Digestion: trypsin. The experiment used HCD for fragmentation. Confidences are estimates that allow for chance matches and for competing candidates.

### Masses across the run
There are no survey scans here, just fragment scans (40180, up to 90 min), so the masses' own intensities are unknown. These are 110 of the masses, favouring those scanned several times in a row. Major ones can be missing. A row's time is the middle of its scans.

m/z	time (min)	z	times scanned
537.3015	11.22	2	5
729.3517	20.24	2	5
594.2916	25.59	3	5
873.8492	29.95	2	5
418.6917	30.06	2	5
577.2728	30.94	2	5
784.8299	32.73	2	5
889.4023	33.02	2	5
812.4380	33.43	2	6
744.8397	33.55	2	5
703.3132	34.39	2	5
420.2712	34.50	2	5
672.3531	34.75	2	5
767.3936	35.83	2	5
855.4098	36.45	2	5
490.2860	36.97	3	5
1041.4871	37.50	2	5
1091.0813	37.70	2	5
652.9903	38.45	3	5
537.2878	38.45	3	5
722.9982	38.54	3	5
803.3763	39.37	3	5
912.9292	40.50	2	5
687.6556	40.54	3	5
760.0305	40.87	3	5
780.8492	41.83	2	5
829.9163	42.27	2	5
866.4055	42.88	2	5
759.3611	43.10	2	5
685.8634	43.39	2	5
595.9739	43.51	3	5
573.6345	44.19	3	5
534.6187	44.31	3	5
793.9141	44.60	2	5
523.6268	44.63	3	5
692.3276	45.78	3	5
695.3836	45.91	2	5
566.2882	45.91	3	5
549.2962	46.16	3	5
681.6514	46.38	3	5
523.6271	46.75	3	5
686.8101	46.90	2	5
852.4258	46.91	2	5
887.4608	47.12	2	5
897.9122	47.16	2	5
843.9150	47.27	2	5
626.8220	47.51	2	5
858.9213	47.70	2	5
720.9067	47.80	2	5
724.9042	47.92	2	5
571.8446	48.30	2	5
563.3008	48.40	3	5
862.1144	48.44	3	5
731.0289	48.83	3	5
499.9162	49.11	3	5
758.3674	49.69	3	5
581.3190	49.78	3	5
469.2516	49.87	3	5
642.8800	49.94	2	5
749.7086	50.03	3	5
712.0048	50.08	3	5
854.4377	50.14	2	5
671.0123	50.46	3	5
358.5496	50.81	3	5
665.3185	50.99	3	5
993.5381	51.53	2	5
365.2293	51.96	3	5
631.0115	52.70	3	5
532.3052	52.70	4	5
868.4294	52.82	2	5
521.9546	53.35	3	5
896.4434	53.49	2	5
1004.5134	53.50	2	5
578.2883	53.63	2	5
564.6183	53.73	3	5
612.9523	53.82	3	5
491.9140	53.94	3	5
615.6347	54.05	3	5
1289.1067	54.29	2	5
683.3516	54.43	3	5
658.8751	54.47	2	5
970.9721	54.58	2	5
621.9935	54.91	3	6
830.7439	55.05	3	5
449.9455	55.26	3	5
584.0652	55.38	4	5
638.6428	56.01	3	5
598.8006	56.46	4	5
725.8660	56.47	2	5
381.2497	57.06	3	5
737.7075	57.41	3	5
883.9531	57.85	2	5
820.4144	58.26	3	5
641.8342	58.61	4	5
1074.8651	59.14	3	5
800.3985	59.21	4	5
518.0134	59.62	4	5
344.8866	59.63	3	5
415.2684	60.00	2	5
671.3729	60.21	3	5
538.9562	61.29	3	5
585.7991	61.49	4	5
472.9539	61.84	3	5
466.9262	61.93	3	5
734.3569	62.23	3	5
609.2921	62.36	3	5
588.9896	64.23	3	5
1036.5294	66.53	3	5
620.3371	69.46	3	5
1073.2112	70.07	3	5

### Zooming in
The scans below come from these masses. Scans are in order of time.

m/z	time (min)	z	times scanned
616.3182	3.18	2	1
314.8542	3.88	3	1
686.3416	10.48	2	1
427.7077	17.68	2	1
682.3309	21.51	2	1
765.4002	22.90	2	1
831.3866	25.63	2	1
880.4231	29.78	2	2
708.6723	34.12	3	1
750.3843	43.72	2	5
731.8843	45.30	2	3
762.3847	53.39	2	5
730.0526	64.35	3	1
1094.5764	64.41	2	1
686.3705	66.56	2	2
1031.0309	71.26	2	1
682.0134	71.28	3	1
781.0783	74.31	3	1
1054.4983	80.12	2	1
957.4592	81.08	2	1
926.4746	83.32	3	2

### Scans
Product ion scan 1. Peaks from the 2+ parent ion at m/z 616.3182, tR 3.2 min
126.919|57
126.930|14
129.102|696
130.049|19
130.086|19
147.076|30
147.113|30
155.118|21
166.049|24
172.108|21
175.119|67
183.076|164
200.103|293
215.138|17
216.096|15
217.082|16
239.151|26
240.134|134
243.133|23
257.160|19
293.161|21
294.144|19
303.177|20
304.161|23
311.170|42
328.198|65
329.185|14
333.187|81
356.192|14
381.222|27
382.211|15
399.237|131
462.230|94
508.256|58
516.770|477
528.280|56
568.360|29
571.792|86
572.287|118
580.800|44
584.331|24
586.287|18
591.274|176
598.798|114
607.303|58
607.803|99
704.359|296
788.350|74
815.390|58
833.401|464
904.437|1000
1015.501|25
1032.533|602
Ranking:
1. AQKAELEETGR	0.99
Annotated peaks: 172.11 a2, 175.12 y1, 183.08 b2-17, 200.10 b2, 215.14 internal EL-28, 243.13 internal EL, 257.16 internal QK, 311.17 b3-17, 328.20 b3, 329.19 internal KAE, 333.19 y3, 381.22 b4-18, 382.21 b4-17, 399.24 b4, 462.23 y4, 508.26 y9-17(2+), 516.77 y9(2+), 528.28 b5, 571.79 y10-18(2+), 572.29 y10-17(2+), 580.80 y10(2+), 591.27 y5, 607.80 prec-17(2+), 704.36 y6, 815.39 y7-18, 833.40 y7, 904.44 y8, 1015.50 y9-17, 1032.53 y9

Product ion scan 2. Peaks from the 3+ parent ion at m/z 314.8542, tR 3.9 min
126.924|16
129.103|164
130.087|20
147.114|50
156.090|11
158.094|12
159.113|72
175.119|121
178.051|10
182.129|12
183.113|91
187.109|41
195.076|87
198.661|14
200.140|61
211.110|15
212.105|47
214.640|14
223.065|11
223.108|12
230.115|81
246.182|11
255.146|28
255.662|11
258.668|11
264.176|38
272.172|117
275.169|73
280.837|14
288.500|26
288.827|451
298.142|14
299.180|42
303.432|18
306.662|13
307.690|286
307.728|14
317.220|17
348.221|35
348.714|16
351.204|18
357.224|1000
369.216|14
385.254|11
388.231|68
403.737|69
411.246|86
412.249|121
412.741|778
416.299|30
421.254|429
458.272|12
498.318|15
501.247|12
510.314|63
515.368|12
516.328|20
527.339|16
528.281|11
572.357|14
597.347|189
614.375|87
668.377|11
Ranking:
1. TQVSVRPR	0.99
Annotated peaks: 158.09 y1-17, 159.11 internal VS-28, 175.12 y1, 187.11 internal VS, 212.11 b2-18, 214.64 y3(2+), 230.12 b2, 255.15 y2-17, 255.66 y4-17(2+), 264.18 y4(2+), 272.17 y2, 299.18 y5-17(2+), 307.69 y5(2+), 348.22 y6-18(2+), 348.71 y6-17(2+), 357.22 y6(2+), 411.25 y3-17, 412.25 y7-18(2+), 412.74 y7-17(2+), 421.25 y7(2+), 510.31 y4-17, 527.34 y4, 597.35 y5-17, 614.38 y5

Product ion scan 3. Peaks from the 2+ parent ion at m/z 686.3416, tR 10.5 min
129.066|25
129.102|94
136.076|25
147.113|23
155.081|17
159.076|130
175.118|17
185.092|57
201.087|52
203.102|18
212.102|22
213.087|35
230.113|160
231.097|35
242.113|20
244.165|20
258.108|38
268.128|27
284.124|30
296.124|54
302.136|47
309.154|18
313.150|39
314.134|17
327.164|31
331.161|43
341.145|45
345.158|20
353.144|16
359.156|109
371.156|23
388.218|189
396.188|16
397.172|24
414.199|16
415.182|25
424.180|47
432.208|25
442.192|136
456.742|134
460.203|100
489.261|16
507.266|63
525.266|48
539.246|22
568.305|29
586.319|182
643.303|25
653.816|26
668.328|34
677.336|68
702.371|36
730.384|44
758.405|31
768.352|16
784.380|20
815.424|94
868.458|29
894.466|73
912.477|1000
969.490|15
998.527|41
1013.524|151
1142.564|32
Ranking:
1. TGAETPGATPTPGSK	0.99
Annotated peaks: 129.07 internal GA, 129.10 y1-18, 147.11 y1, 155.08 internal PG, 159.08 b2, 201.09 internal AE, 203.10 internal ET-28, 212.10 b3-18, 213.09 internal ET-18, 230.11 b3, 231.10 internal ET, 242.11 internal PGS, 258.11 internal GAE, 284.12 internal AET-18, 302.14 internal AET, 327.16 internal TPGA, 331.16 a4, 341.15 b4-18, 359.16 b4, 388.22 y4, 432.21 a5, 442.19 b5-18, 456.74 y10(2+), 460.20 b5, 489.26 y5, 507.27 y11(2+), 525.27 internal PGATPT, 539.25 b6-18, 568.31 y6-18, 586.32 y6, 677.34 prec-18(2+), 758.41 y8, 768.35 b9-18, 815.42 y9, 894.47 y10-18, 912.48 y10, 1013.52 y11, 1142.56 y12

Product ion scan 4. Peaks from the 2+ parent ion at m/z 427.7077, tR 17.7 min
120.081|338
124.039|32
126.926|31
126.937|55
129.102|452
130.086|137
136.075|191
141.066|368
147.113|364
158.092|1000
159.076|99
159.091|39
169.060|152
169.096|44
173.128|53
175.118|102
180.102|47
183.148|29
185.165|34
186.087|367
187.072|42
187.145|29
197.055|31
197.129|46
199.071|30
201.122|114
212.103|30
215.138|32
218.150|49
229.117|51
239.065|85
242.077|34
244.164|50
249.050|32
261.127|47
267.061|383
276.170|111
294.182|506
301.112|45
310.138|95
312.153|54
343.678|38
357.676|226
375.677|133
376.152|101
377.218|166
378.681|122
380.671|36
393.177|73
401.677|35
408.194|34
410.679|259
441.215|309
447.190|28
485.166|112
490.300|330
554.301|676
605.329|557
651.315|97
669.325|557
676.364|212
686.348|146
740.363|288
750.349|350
Ranking:
1. NADLM[+15.9949]FK	0.99
Annotated peaks: 120.08 imm. F, 129.10 y1-18, 130.09 y1-17, 147.11 y1, 158.09 a2, 159.08 internal AD-28, 169.06 b2-17, 186.09 b2, 187.07 internal AD, 201.12 internal DL-28, 229.12 internal DL, 261.13 internal LM[+15.9949], 276.17 y2-18, 294.18 y2, 301.11 b3, 376.15 internal DLM[+15.9949], 377.22 y3-64, 408.19 internal LM[+15.9949]F, 441.22 y3, 447.19 internal ADLM[+15.9949], 490.30 y4-64, 554.30 y4, 605.33 y5-64, 651.32 y5-18, 669.33 y5, 676.36 y6-64, 740.36 y6

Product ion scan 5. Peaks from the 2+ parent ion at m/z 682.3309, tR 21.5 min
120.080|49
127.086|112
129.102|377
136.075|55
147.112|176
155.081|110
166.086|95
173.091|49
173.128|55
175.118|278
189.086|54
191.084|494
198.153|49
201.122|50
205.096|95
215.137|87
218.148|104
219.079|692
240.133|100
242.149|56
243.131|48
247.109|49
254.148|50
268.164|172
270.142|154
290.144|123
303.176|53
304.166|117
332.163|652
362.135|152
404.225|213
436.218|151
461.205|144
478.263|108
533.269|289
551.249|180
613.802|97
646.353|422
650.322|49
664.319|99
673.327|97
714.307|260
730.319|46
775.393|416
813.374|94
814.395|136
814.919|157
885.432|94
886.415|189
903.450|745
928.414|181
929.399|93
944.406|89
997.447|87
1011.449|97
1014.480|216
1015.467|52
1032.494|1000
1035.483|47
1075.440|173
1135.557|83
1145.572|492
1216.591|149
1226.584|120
Ranking:
1. M[+15.9949]ALEQEIETQR	0.99
Annotated peaks: 155.08 b2-64, 175.12 y1, 191.08 a2, 215.14 internal LE-28, 219.08 b2, 243.13 internal LE, 268.16 b3-64, 303.18 y2, 304.17 a3, 332.16 b3, 404.23 y3, 461.21 b4, 533.27 y4, 646.35 y5, 673.33 prec-18(2+), 775.39 y6, 813.37 b7-18, 885.43 y7-18, 903.45 y7, 1014.48 y8-18, 1015.47 y8-17, 1032.49 y8, 1145.57 y9

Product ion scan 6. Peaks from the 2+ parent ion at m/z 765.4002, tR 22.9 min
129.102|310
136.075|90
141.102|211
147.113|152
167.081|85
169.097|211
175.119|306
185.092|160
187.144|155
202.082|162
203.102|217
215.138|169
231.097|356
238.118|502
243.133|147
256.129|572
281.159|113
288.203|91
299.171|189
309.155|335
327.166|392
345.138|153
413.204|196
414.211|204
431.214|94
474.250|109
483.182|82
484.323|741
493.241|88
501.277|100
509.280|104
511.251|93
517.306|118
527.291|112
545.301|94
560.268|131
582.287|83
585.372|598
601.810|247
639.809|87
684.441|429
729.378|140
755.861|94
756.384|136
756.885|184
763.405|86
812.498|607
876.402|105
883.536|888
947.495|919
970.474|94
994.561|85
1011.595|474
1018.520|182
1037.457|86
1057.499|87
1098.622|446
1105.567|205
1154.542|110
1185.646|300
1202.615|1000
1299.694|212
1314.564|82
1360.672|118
Ranking:
1. TENSSQAQVTPVLR	0.99
Annotated peaks: 175.12 y1, 202.08 internal NS, 203.10 a2, 231.10 b2, 288.20 y2, 299.17 internal AQV, 345.14 b3, 484.32 y4, 585.37 y5, 684.44 y6, 756.38 prec-18(2+), 756.89 prec-17(2+), 812.50 y7, 883.54 y8, 994.56 y9-17, 1011.60 y9, 1098.62 y10, 1185.65 y11, 1299.69 y12

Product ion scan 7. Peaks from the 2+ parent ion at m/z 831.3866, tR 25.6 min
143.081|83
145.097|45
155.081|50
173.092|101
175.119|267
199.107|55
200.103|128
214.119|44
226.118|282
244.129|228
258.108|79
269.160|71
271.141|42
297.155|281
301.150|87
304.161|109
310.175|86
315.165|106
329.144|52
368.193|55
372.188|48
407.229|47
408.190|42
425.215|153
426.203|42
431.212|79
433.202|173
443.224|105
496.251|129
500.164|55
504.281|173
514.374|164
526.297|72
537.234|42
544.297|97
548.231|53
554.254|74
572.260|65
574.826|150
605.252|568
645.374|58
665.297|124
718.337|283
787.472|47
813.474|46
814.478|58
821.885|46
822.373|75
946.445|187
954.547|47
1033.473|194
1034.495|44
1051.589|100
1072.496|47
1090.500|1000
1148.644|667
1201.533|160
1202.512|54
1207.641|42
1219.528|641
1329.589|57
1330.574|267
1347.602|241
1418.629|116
Ranking:
1. AATAQEGSDLLGDEER	0.99
Annotated peaks: 143.08 b2, 145.10 internal AT-28, 155.08 internal AT-18, 173.09 internal AT, 175.12 y1, 200.10 internal AQ, 226.12 b3-18, 244.13 b3, 258.11 internal QE, 297.16 b4-18, 301.15 internal TAQ, 304.16 y2, 315.17 b4, 329.14 internal AQE, 372.19 internal ATAQ, 425.22 b5-18, 426.20 b5-17, 433.20 y3, 443.22 b5, 537.23 y10-17(2+), 548.23 y4, 554.25 b6-18, 572.26 b6, 605.25 y5, 665.30 y12-18(2+), 718.34 y6, 822.37 prec-18(2+), 946.45 y8, 1033.47 y9, 1072.50 y10-18, 1090.50 y10, 1201.53 y11-18, 1202.51 y11-17, 1219.53 y11, 1329.59 y12-18, 1330.57 y12-17, 1347.60 y12, 1418.63 y13

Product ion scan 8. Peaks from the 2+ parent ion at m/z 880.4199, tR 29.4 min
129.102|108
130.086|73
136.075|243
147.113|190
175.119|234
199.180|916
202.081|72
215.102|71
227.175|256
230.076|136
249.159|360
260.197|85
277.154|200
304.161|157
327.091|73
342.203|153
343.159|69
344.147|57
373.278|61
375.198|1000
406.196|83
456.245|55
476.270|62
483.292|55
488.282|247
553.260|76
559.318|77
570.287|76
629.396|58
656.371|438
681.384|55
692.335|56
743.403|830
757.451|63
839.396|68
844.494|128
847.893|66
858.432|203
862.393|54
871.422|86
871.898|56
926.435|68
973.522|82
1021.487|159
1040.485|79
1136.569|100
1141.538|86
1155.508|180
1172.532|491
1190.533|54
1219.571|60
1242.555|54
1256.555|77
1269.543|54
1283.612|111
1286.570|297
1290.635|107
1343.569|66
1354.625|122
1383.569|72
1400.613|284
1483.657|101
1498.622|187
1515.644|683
Ranking:
1. YLEAM[+15.9949]M[+31.9898]ESQQQLIK	0.90
Annotated peaks: 129.10 y1-18, 130.09 y1-17, 136.08 imm. Y, 147.11 y1, 249.16 a2, 260.20 y2, 277.15 b2, 373.28 y3, 406.20 b3, 483.29 internal QQLI, 629.40 y5, 757.45 y6, 844.49 y7, 871.42 prec-18(2+), 871.90 prec-17(2+), 973.52 y8, 1136.57 y9, 1283.61 y10, 1290.64 y11-64, 1354.63 y11, 1483.66 y12

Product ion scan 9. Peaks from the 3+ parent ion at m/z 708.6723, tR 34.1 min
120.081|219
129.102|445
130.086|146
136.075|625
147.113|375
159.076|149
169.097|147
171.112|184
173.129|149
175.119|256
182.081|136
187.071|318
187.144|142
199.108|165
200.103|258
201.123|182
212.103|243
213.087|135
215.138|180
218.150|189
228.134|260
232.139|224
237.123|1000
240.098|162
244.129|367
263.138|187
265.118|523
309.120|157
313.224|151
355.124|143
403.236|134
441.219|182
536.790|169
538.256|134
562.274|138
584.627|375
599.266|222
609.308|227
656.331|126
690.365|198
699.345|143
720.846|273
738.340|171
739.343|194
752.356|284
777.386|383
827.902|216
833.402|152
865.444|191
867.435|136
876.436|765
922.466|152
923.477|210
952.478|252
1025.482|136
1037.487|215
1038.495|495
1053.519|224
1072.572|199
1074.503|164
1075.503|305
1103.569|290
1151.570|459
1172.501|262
Ranking:
1. EGADPTIEDETGKTAYDIAK	0.90
Annotated peaks: 129.10 y1-18, 130.09 y1-17, 136.08 imm. Y, 147.11 y1, 159.08 a2, 187.07 b2, 201.12 y2-17, 218.15 y2, 240.10 b3-18, 313.22 y3-18, 355.12 b4-18, 656.33 y12(2+), 720.85 y13(2+), 777.39 y14(2+), 867.44 y16-18(2+), 876.44 y16(2+)

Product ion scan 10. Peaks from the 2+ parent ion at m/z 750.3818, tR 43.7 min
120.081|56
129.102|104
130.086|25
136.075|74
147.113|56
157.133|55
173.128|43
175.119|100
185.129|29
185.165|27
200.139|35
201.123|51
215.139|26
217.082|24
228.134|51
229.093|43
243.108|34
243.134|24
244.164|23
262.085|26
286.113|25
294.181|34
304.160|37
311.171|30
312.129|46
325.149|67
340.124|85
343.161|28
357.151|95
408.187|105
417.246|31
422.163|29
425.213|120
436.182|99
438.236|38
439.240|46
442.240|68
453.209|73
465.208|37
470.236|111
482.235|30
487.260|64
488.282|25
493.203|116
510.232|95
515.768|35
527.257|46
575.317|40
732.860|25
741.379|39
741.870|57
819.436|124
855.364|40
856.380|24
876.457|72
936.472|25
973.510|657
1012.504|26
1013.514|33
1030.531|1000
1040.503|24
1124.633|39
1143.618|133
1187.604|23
Ranking:
1. AGNNLGPGPFSAIER	0.99
Annotated peaks: 120.08 imm. F, 157.13 internal AI-28, 175.12 y1, 185.13 internal AI, 200.14 internal NL-28, 215.14 internal IE-28, 228.13 internal NL, 229.09 internal NN, 243.11 b3, 243.13 internal IE, 286.11 internal GNN, 304.16 y2, 340.12 b4-17, 357.15 b4, 417.25 y3, 442.24 a5, 453.21 b5-17, 470.24 b5, 487.26 y9(2+), 488.28 y4, 510.23 b6-17, 515.77 y10(2+), 527.26 b6, 575.32 y5, 741.38 prec-18(2+), 741.87 prec-17(2+), 819.44 y7, 876.46 y8, 973.51 y9, 1013.51 y10-17, 1030.53 y10, 1143.62 y11

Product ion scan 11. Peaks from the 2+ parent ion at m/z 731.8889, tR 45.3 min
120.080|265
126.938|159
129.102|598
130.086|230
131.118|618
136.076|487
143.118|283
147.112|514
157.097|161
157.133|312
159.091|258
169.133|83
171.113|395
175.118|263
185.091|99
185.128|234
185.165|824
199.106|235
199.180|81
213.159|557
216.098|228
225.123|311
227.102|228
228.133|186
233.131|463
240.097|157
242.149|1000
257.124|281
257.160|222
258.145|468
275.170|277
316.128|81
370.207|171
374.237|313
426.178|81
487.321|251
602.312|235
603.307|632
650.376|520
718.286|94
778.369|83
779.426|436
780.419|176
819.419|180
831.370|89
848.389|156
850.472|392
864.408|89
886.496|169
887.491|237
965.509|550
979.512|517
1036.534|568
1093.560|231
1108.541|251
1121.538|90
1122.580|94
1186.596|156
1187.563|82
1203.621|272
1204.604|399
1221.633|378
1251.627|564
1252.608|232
Ranking:
1. LQQQWEYLVQK	0.99
Annotated peaks: 129.10 y1-18, 130.09 y1-17, 136.08 imm. Y, 147.11 y1, 159.09 imm. W, 225.12 b2-17, 242.15 b2, 257.16 y2-18, 258.15 y2-17, 275.17 y2, 370.21 b3, 374.24 y3, 487.32 y4, 602.31 y9-18(2+), 650.38 y5, 779.43 y6, 965.51 y7, 1093.56 y8, 1203.62 y9-18, 1204.60 y9-17, 1221.63 y9

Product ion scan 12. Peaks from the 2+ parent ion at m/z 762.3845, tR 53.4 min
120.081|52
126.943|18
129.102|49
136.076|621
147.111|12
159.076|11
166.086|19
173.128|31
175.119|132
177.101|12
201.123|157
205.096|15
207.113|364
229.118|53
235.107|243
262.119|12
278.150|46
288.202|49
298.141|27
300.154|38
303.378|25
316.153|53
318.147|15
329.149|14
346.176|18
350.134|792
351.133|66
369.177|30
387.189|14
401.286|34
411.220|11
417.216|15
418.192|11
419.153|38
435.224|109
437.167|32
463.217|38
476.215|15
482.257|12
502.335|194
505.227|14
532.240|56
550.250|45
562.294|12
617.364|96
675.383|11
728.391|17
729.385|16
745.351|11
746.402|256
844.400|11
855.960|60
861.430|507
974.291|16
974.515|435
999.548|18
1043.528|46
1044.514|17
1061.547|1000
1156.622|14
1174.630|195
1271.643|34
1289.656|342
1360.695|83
Ranking:
1. YADLSLDEDTLIR	0.99
Annotated peaks: 136.08 imm. Y, 173.13 internal LS-28, 175.12 y1, 201.12 internal LS, 207.11 a2, 229.12 internal DL, 235.11 b2, 288.20 y2, 298.14 internal DLS-18, 300.15 internal ADL, 316.15 internal DLS, 350.13 b3, 387.19 internal ADLS, 401.29 y3, 435.22 a4, 463.22 b4, 502.34 y4, 532.24 b5-18, 550.25 b5, 617.36 y5, 728.39 y6-18, 746.40 y6, 844.40 y7-17, 861.43 y7, 974.52 y8, 1043.53 y9-18, 1044.51 y9-17, 1061.55 y9, 1156.62 y10-18, 1174.63 y10, 1271.64 y11-18, 1289.66 y11, 1360.70 y12

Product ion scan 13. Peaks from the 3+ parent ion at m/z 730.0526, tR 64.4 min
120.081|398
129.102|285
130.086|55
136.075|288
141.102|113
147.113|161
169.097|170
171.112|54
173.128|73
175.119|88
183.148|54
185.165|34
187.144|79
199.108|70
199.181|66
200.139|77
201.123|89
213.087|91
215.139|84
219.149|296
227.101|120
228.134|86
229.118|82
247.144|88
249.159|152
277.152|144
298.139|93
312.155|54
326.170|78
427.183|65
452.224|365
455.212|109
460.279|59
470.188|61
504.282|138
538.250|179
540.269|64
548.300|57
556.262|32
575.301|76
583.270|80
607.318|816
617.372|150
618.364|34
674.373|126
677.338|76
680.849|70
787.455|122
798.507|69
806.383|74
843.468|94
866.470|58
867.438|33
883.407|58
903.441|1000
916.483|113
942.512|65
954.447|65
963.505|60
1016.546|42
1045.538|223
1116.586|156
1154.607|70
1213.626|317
Ranking:
1. IYINLPEVETLPEENISSK	0.99
Annotated peaks: 129.10 y1-18, 130.09 y1-17, 136.08 imm. Y, 147.11 y1, 249.16 a2, 277.15 b2, 326.17 internal PEV, 452.22 y8(2+), 455.21 internal PEVE, 470.19 internal PEEN, 504.28 b4, 548.30 y5, 556.26 internal PEVET, 583.27 internal PEENI, 617.37 b5, 677.34 y6, 806.38 y7, 843.47 b7, 903.44 y8, 942.51 b8, 1154.61 b10-18

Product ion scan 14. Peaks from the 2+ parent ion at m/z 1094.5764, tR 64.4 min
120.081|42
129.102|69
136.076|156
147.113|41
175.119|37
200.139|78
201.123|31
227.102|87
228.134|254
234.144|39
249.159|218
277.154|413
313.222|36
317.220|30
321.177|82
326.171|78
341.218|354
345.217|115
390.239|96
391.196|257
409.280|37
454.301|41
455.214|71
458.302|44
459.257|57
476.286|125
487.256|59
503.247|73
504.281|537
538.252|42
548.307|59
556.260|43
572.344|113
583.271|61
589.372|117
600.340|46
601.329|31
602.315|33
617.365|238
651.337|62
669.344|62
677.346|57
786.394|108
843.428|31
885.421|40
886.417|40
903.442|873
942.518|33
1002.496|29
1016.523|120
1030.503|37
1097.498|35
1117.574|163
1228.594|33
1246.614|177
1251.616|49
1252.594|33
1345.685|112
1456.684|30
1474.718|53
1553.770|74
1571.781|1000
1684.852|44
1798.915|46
Same neutral mass as scan 13, at another charge and at about the same time. Recurring here: scan 13's b2, b4, b5, y1, y5, y6 and y8.
Ranking:
1. IYINLPEVETLPEENISSK	0.99
Annotated peaks: 129.10 y1-18, 136.08 imm. Y, 147.11 y1, 200.14 internal IN-28, 201.12 internal IS, 227.10 internal PE, 228.13 internal IN, 234.14 y2, 249.16 a2, 277.15 b2, 321.18 y3, 326.17 internal PEV, 341.22 internal INL, 390.24 b3, 391.20 internal YIN, 455.21 internal PEVE, 476.29 a4, 487.26 b4-17, 504.28 b4, 548.31 y5, 556.26 internal PEVET, 583.27 internal PEENI, 589.37 a5, 600.34 b5-17, 617.37 b5, 669.34 internal PEVETL, 677.35 y6, 786.39 y14(2+), 886.42 y8-17, 903.44 y8, 1016.52 y9, 1117.57 y10, 1228.59 y11-18, 1246.61 y11, 1345.69 y12, 1474.72 y13, 1553.77 y14-18, 1571.78 y14, 1684.85 y15, 1798.92 y16

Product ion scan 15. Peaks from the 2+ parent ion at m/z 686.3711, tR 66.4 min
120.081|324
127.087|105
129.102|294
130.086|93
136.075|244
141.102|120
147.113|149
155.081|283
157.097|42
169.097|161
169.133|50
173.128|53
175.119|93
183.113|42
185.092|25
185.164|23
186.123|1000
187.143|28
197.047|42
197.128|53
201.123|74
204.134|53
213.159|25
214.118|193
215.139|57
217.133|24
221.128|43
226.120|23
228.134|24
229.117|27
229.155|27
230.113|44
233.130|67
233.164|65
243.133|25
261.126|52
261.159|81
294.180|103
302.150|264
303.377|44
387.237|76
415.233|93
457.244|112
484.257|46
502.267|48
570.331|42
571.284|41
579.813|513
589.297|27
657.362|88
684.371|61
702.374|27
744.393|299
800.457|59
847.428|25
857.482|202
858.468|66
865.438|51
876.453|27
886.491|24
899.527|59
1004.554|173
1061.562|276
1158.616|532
Ranking:
1. NVPGFLSSIYFK	0.99
Annotated peaks: 120.08 imm. F, 127.09 internal PG-28, 129.10 y1-18, 130.09 y1-17, 136.08 imm. Y, 147.11 y1, 155.08 internal PG, 169.13 internal VP-28, 173.13 internal LS-28, 183.11 internal LS-18, 186.12 a2, 197.13 internal VP, 201.12 internal LS, 214.12 b2, 233.16 internal FL-28, 261.16 internal FL, 294.18 y2, 302.15 internal PGF, 415.23 internal PGFL, 457.24 y3, 502.27 internal PGFLS, 570.33 y4, 579.81 y10(2+), 589.30 internal PGFLSS, 657.36 y5, 744.39 y6, 857.48 y7, 1004.55 y8, 1061.56 y9, 1158.62 y10

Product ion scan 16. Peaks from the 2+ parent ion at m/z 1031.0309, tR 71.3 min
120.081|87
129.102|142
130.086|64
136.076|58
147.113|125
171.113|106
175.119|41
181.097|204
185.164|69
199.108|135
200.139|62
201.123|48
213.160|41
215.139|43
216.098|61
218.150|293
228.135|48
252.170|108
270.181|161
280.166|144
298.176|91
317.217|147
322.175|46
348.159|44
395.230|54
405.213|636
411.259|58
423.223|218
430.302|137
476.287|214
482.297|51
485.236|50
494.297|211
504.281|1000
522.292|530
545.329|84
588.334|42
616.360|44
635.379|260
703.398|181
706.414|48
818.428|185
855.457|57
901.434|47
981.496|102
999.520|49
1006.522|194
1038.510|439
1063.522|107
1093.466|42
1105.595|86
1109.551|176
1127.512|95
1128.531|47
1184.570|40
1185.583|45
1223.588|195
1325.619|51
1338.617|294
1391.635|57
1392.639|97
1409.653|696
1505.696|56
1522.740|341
Ranking:
1. QLPTVIADNAGYDSADLVAK	0.99
Annotated peaks: 129.10 y1-18, 130.09 y1-17, 136.08 imm. Y, 147.11 y1, 171.11 internal VA, 181.10 internal PT-18, 185.16 internal VI-28, 199.11 internal PT, 200.14 y2-18, 201.12 y2-17, 213.16 internal VI, 218.15 y2, 280.17 internal PTV-18, 298.18 internal PTV, 317.22 y3, 322.18 b3-17, 411.26 internal LPTV, 423.22 b4-17, 430.30 y4, 482.30 internal PTVIA, 522.29 b5-17, 545.33 y5, 616.36 y6, 635.38 b6-17, 703.40 y7, 706.41 b7-17, 818.43 y8, 981.50 y9, 1006.52 b10-17, 1038.51 y10, 1109.55 y11, 1223.59 y12, 1338.62 y13, 1391.64 y14-18, 1392.64 y14-17, 1409.65 y14, 1522.74 y15

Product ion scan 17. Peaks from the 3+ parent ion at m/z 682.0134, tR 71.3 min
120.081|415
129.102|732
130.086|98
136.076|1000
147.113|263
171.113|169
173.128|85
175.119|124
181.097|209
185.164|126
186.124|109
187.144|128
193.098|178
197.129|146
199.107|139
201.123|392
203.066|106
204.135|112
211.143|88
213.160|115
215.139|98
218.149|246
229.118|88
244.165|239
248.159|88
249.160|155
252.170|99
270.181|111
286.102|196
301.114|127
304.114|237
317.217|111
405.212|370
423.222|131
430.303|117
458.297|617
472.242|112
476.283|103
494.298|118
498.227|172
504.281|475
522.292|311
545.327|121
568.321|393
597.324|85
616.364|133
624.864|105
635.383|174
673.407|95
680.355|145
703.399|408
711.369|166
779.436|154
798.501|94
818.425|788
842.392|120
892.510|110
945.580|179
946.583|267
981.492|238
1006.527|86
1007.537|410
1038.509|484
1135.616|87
Against scan 16, this peptide measures about 17.03 Da lighter. Recurring here: scan 16's y3, y4, y5, y6, y7, y8, y9 and y10.
Ranking:
1. [-17.0265]-QLPTVIADNAGYDSADLVAK	0.99
Annotated peaks: 129.10 y1-18, 130.09 y1-17, 136.08 imm. Y, 147.11 y1, 171.11 internal VA, 181.10 internal PT-18, 185.16 internal VI-28, 197.13 a2, 199.11 internal PT, 201.12 y2-17, 203.07 internal DS, 211.14 internal LP, 213.16 internal VI, 218.15 y2, 229.12 internal DL, 301.11 internal ADN, 317.22 y3, 405.21 b4-18, 423.22 b4, 430.30 y4, 494.30 a5, 504.28 b5-18, 522.29 b5, 545.33 y5, 597.32 internal PTVIAD, 616.36 y6, 635.38 b6, 703.40 y7, 818.43 y8, 981.49 y9, 1006.53 b10, 1038.51 y10

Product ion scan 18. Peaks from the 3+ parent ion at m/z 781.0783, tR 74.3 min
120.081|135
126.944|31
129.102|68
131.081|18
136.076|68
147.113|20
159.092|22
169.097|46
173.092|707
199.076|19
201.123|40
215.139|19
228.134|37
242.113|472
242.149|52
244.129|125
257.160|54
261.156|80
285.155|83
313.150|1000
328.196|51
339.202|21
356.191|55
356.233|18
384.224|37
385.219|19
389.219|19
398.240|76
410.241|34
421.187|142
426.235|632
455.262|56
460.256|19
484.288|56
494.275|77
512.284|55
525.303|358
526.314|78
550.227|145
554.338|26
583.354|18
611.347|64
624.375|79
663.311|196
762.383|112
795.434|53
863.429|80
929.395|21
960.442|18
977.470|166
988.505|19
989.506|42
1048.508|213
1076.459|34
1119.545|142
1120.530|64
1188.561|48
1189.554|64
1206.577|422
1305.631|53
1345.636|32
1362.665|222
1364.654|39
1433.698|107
Ranking:
1. [+42.0106]-AQAIVVGGGLAGVSAANTVLEC[+57.0215]GGK	0.99
Annotated peaks: 129.10 y1-18, 131.08 y3(2+), 147.11 y1, 201.12 internal TV, 228.13 internal GGL, 242.11 b2, 242.15 internal GLA, 244.13 y3-17, 261.16 y3, 285.16 a3, 313.15 b3, 398.24 a4, 421.19 y4, 426.24 b4, 525.30 b5, 550.23 y5, 624.38 b6, 663.31 y6, 762.38 y7, 795.43 b9, 863.43 y8, 960.44 y9-17, 977.47 y9, 1048.51 y10, 1119.55 y11, 1188.56 y12-18, 1189.55 y12-17, 1206.58 y12, 1345.64 y14-17, 1362.67 y14, 1433.70 y15

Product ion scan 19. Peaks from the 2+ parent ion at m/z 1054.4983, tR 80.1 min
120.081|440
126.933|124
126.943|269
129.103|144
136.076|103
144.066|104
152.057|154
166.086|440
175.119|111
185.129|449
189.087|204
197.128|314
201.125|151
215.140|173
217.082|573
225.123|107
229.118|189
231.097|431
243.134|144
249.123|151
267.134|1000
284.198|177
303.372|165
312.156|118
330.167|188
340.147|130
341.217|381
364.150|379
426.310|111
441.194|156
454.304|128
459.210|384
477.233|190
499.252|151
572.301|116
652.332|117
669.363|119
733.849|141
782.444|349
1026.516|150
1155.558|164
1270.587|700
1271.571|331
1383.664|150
Ranking:
1. IAVGIDNVEDEDLTELDTF	0.99
Annotated peaks: 120.08 imm. F, 166.09 y1, 185.13 b2, 189.09 internal DT-28, 197.13 internal LT-18, 201.13 internal ID-28, 215.14 internal LT, 217.08 internal DT, 225.12 internal EL-18, 229.12 internal ID, 231.10 internal TE, 243.13 internal EL, 249.12 y2-18, 267.13 y2, 284.20 b3, 312.16 internal DLT-18, 330.17 internal DLT, 341.22 b4, 364.15 y3-18, 426.31 a5, 454.30 b5, 459.21 internal EDLT, 477.23 y4-18, 782.44 b8, 1026.52 b10, 1155.56 b11, 1270.59 b12, 1383.66 b13

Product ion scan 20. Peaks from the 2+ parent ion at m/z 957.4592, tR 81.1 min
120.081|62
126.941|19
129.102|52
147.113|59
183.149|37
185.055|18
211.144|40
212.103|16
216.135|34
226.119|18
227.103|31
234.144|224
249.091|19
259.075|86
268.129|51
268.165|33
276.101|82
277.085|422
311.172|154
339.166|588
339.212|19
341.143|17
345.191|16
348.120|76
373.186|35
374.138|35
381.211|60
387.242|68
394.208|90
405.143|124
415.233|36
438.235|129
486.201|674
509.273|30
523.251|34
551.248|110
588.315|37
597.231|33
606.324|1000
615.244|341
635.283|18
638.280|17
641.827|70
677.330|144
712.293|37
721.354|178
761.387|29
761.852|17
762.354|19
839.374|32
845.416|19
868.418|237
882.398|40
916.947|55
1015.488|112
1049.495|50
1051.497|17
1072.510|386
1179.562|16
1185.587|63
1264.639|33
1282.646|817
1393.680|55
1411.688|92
Ranking:
1. QVGAM[+15.9949]EPLGFFDPAGFSK	0.99
Annotated peaks: 120.08 imm. F, 129.10 y1-18, 147.11 y1, 183.15 internal PL-28, 211.14 internal PL, 216.14 y2-18, 226.12 internal PAG, 227.10 internal EP, 234.14 y2, 249.09 internal M[+15.9949]E-28, 259.08 internal M[+15.9949]E-18, 268.13 b3-17, 268.17 internal PLG, 276.10 internal GAM[+15.9949], 277.09 internal M[+15.9949]E, 339.17 b4-17, 341.14 internal DPAG, 348.12 internal AM[+15.9949]E, 373.19 internal PAGF, 374.14 internal M[+15.9949]EP, 381.21 y3, 405.14 internal GAM[+15.9949]E, 415.23 internal PLGF, 438.24 y4, 486.20 b5-17, 509.27 y5, 588.32 y6-18, 606.32 y6, 615.24 b6-17, 641.83 y12(2+), 677.33 internal PLGFFD, 712.29 b7-17, 721.35 y7, 868.42 y8, 882.40 b9-17, 1015.49 y9, 1072.51 y10, 1185.59 y11, 1264.64 y12-18, 1282.65 y12, 1393.68 y13-18, 1411.69 y13

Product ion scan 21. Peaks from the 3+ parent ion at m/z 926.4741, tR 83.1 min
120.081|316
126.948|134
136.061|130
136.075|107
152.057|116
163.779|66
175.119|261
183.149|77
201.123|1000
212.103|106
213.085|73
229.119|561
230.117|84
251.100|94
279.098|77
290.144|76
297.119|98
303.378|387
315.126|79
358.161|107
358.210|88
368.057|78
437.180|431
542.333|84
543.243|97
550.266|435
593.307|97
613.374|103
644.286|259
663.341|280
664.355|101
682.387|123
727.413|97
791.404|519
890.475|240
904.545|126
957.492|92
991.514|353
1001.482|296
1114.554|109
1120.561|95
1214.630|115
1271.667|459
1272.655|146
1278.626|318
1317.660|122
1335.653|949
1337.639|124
Ranking:
1. DIEGQTPLFLAASVGGTETVQLLM[+15.9949]DR	0.99
Annotated peaks: 120.08 imm. F, 175.12 y1, 201.12 a2, 229.12 b2, 290.14 y2, 358.16 b3, 358.21 internal PLF, 437.18 y3, 542.33 internal PLFLA, 543.24 b5, 550.27 y4, 644.29 b6, 663.34 y5, 791.40 y6, 890.48 y7, 991.51 y8, 1001.48 b9, 1120.56 y9, 1214.63 y11-64, 1278.63 y11, 1317.66 y12-18, 1335.65 y12

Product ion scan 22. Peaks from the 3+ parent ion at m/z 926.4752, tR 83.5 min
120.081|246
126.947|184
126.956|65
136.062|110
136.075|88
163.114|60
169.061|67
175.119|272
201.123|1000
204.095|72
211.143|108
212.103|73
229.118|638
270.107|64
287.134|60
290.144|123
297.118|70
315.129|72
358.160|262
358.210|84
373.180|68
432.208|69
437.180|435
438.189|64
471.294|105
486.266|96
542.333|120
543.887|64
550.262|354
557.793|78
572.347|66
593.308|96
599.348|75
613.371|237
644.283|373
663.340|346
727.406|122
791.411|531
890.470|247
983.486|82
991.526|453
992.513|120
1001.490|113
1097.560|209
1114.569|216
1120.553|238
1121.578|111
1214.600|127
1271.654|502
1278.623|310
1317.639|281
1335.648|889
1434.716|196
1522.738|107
The same precursor as scan 21 and at about the same time. Shared peaks include that scan's y4, y5, y6, y7, y8, y9, y11 and y12.
Ranking:
1. DIEGQTPLFLAASVGGTETVQLLM[+15.9949]DR	0.99
Annotated peaks: 120.08 imm. F, 175.12 y1, 201.12 a2, 211.14 internal PL, 229.12 b2, 287.13 internal GQT, 290.14 y2, 297.12 internal EGQ-18, 315.13 internal EGQ, 358.16 b3, 358.21 internal PLF, 373.18 y3-64, 437.18 y3, 471.29 internal PLFL, 486.27 y4-64, 542.33 internal PLFLA, 550.26 y4, 599.35 y5-64, 613.37 internal PLFLAA, 644.28 b6, 663.34 y5, 727.41 y6-64, 791.41 y6, 890.47 y7, 983.49 b9-18, 991.53 y8, 1001.49 b9, 1097.56 b10-17, 1114.57 b10, 1120.55 y9, 1271.65 y12-64, 1278.62 y11, 1317.64 y12-18, 1335.65 y12, 1434.72 y13

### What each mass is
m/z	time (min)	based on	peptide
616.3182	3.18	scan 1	AQKAELEETGR
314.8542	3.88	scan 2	TQVSVRPR
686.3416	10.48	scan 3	TGAETPGATPTPGSK
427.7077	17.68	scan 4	NADLM[+15.9949]FK
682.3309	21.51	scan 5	M[+15.9949]ALEQEIETQR
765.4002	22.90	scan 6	TENSSQAQVTPVLR
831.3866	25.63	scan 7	AATAQEGSDLLGDEER
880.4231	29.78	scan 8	YLEAM[+15.9949]M[+31.9898]ESQQQLIK
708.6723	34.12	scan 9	EGADPTIEDETGKTAYDIAK
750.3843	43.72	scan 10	AGNNLGPGPFSAIER
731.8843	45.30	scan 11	LQQQWEYLVQK
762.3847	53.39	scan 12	YADLSLDEDTLIR
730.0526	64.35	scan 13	IYINLPEVETLPEENISSK
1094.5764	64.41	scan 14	IYINLPEVETLPEENISSK
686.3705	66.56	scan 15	NVPGFLSSIYFK
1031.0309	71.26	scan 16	QLPTVIADNAGYDSADLVAK
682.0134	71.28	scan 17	[-17.0265]-QLPTVIADNAGYDSADLVAK
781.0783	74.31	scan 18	[+42.0106]-AQAIVVGGGLAGVSAANTVLEC[+57.0215]GGK
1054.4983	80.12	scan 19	IAVGIDNVEDEDLTELDTF
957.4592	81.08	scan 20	QVGAM[+15.9949]EPLGFFDPAGFSK
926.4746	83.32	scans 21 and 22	DIEGQTPLFLAASVGGTETVQLLM[+15.9949]DR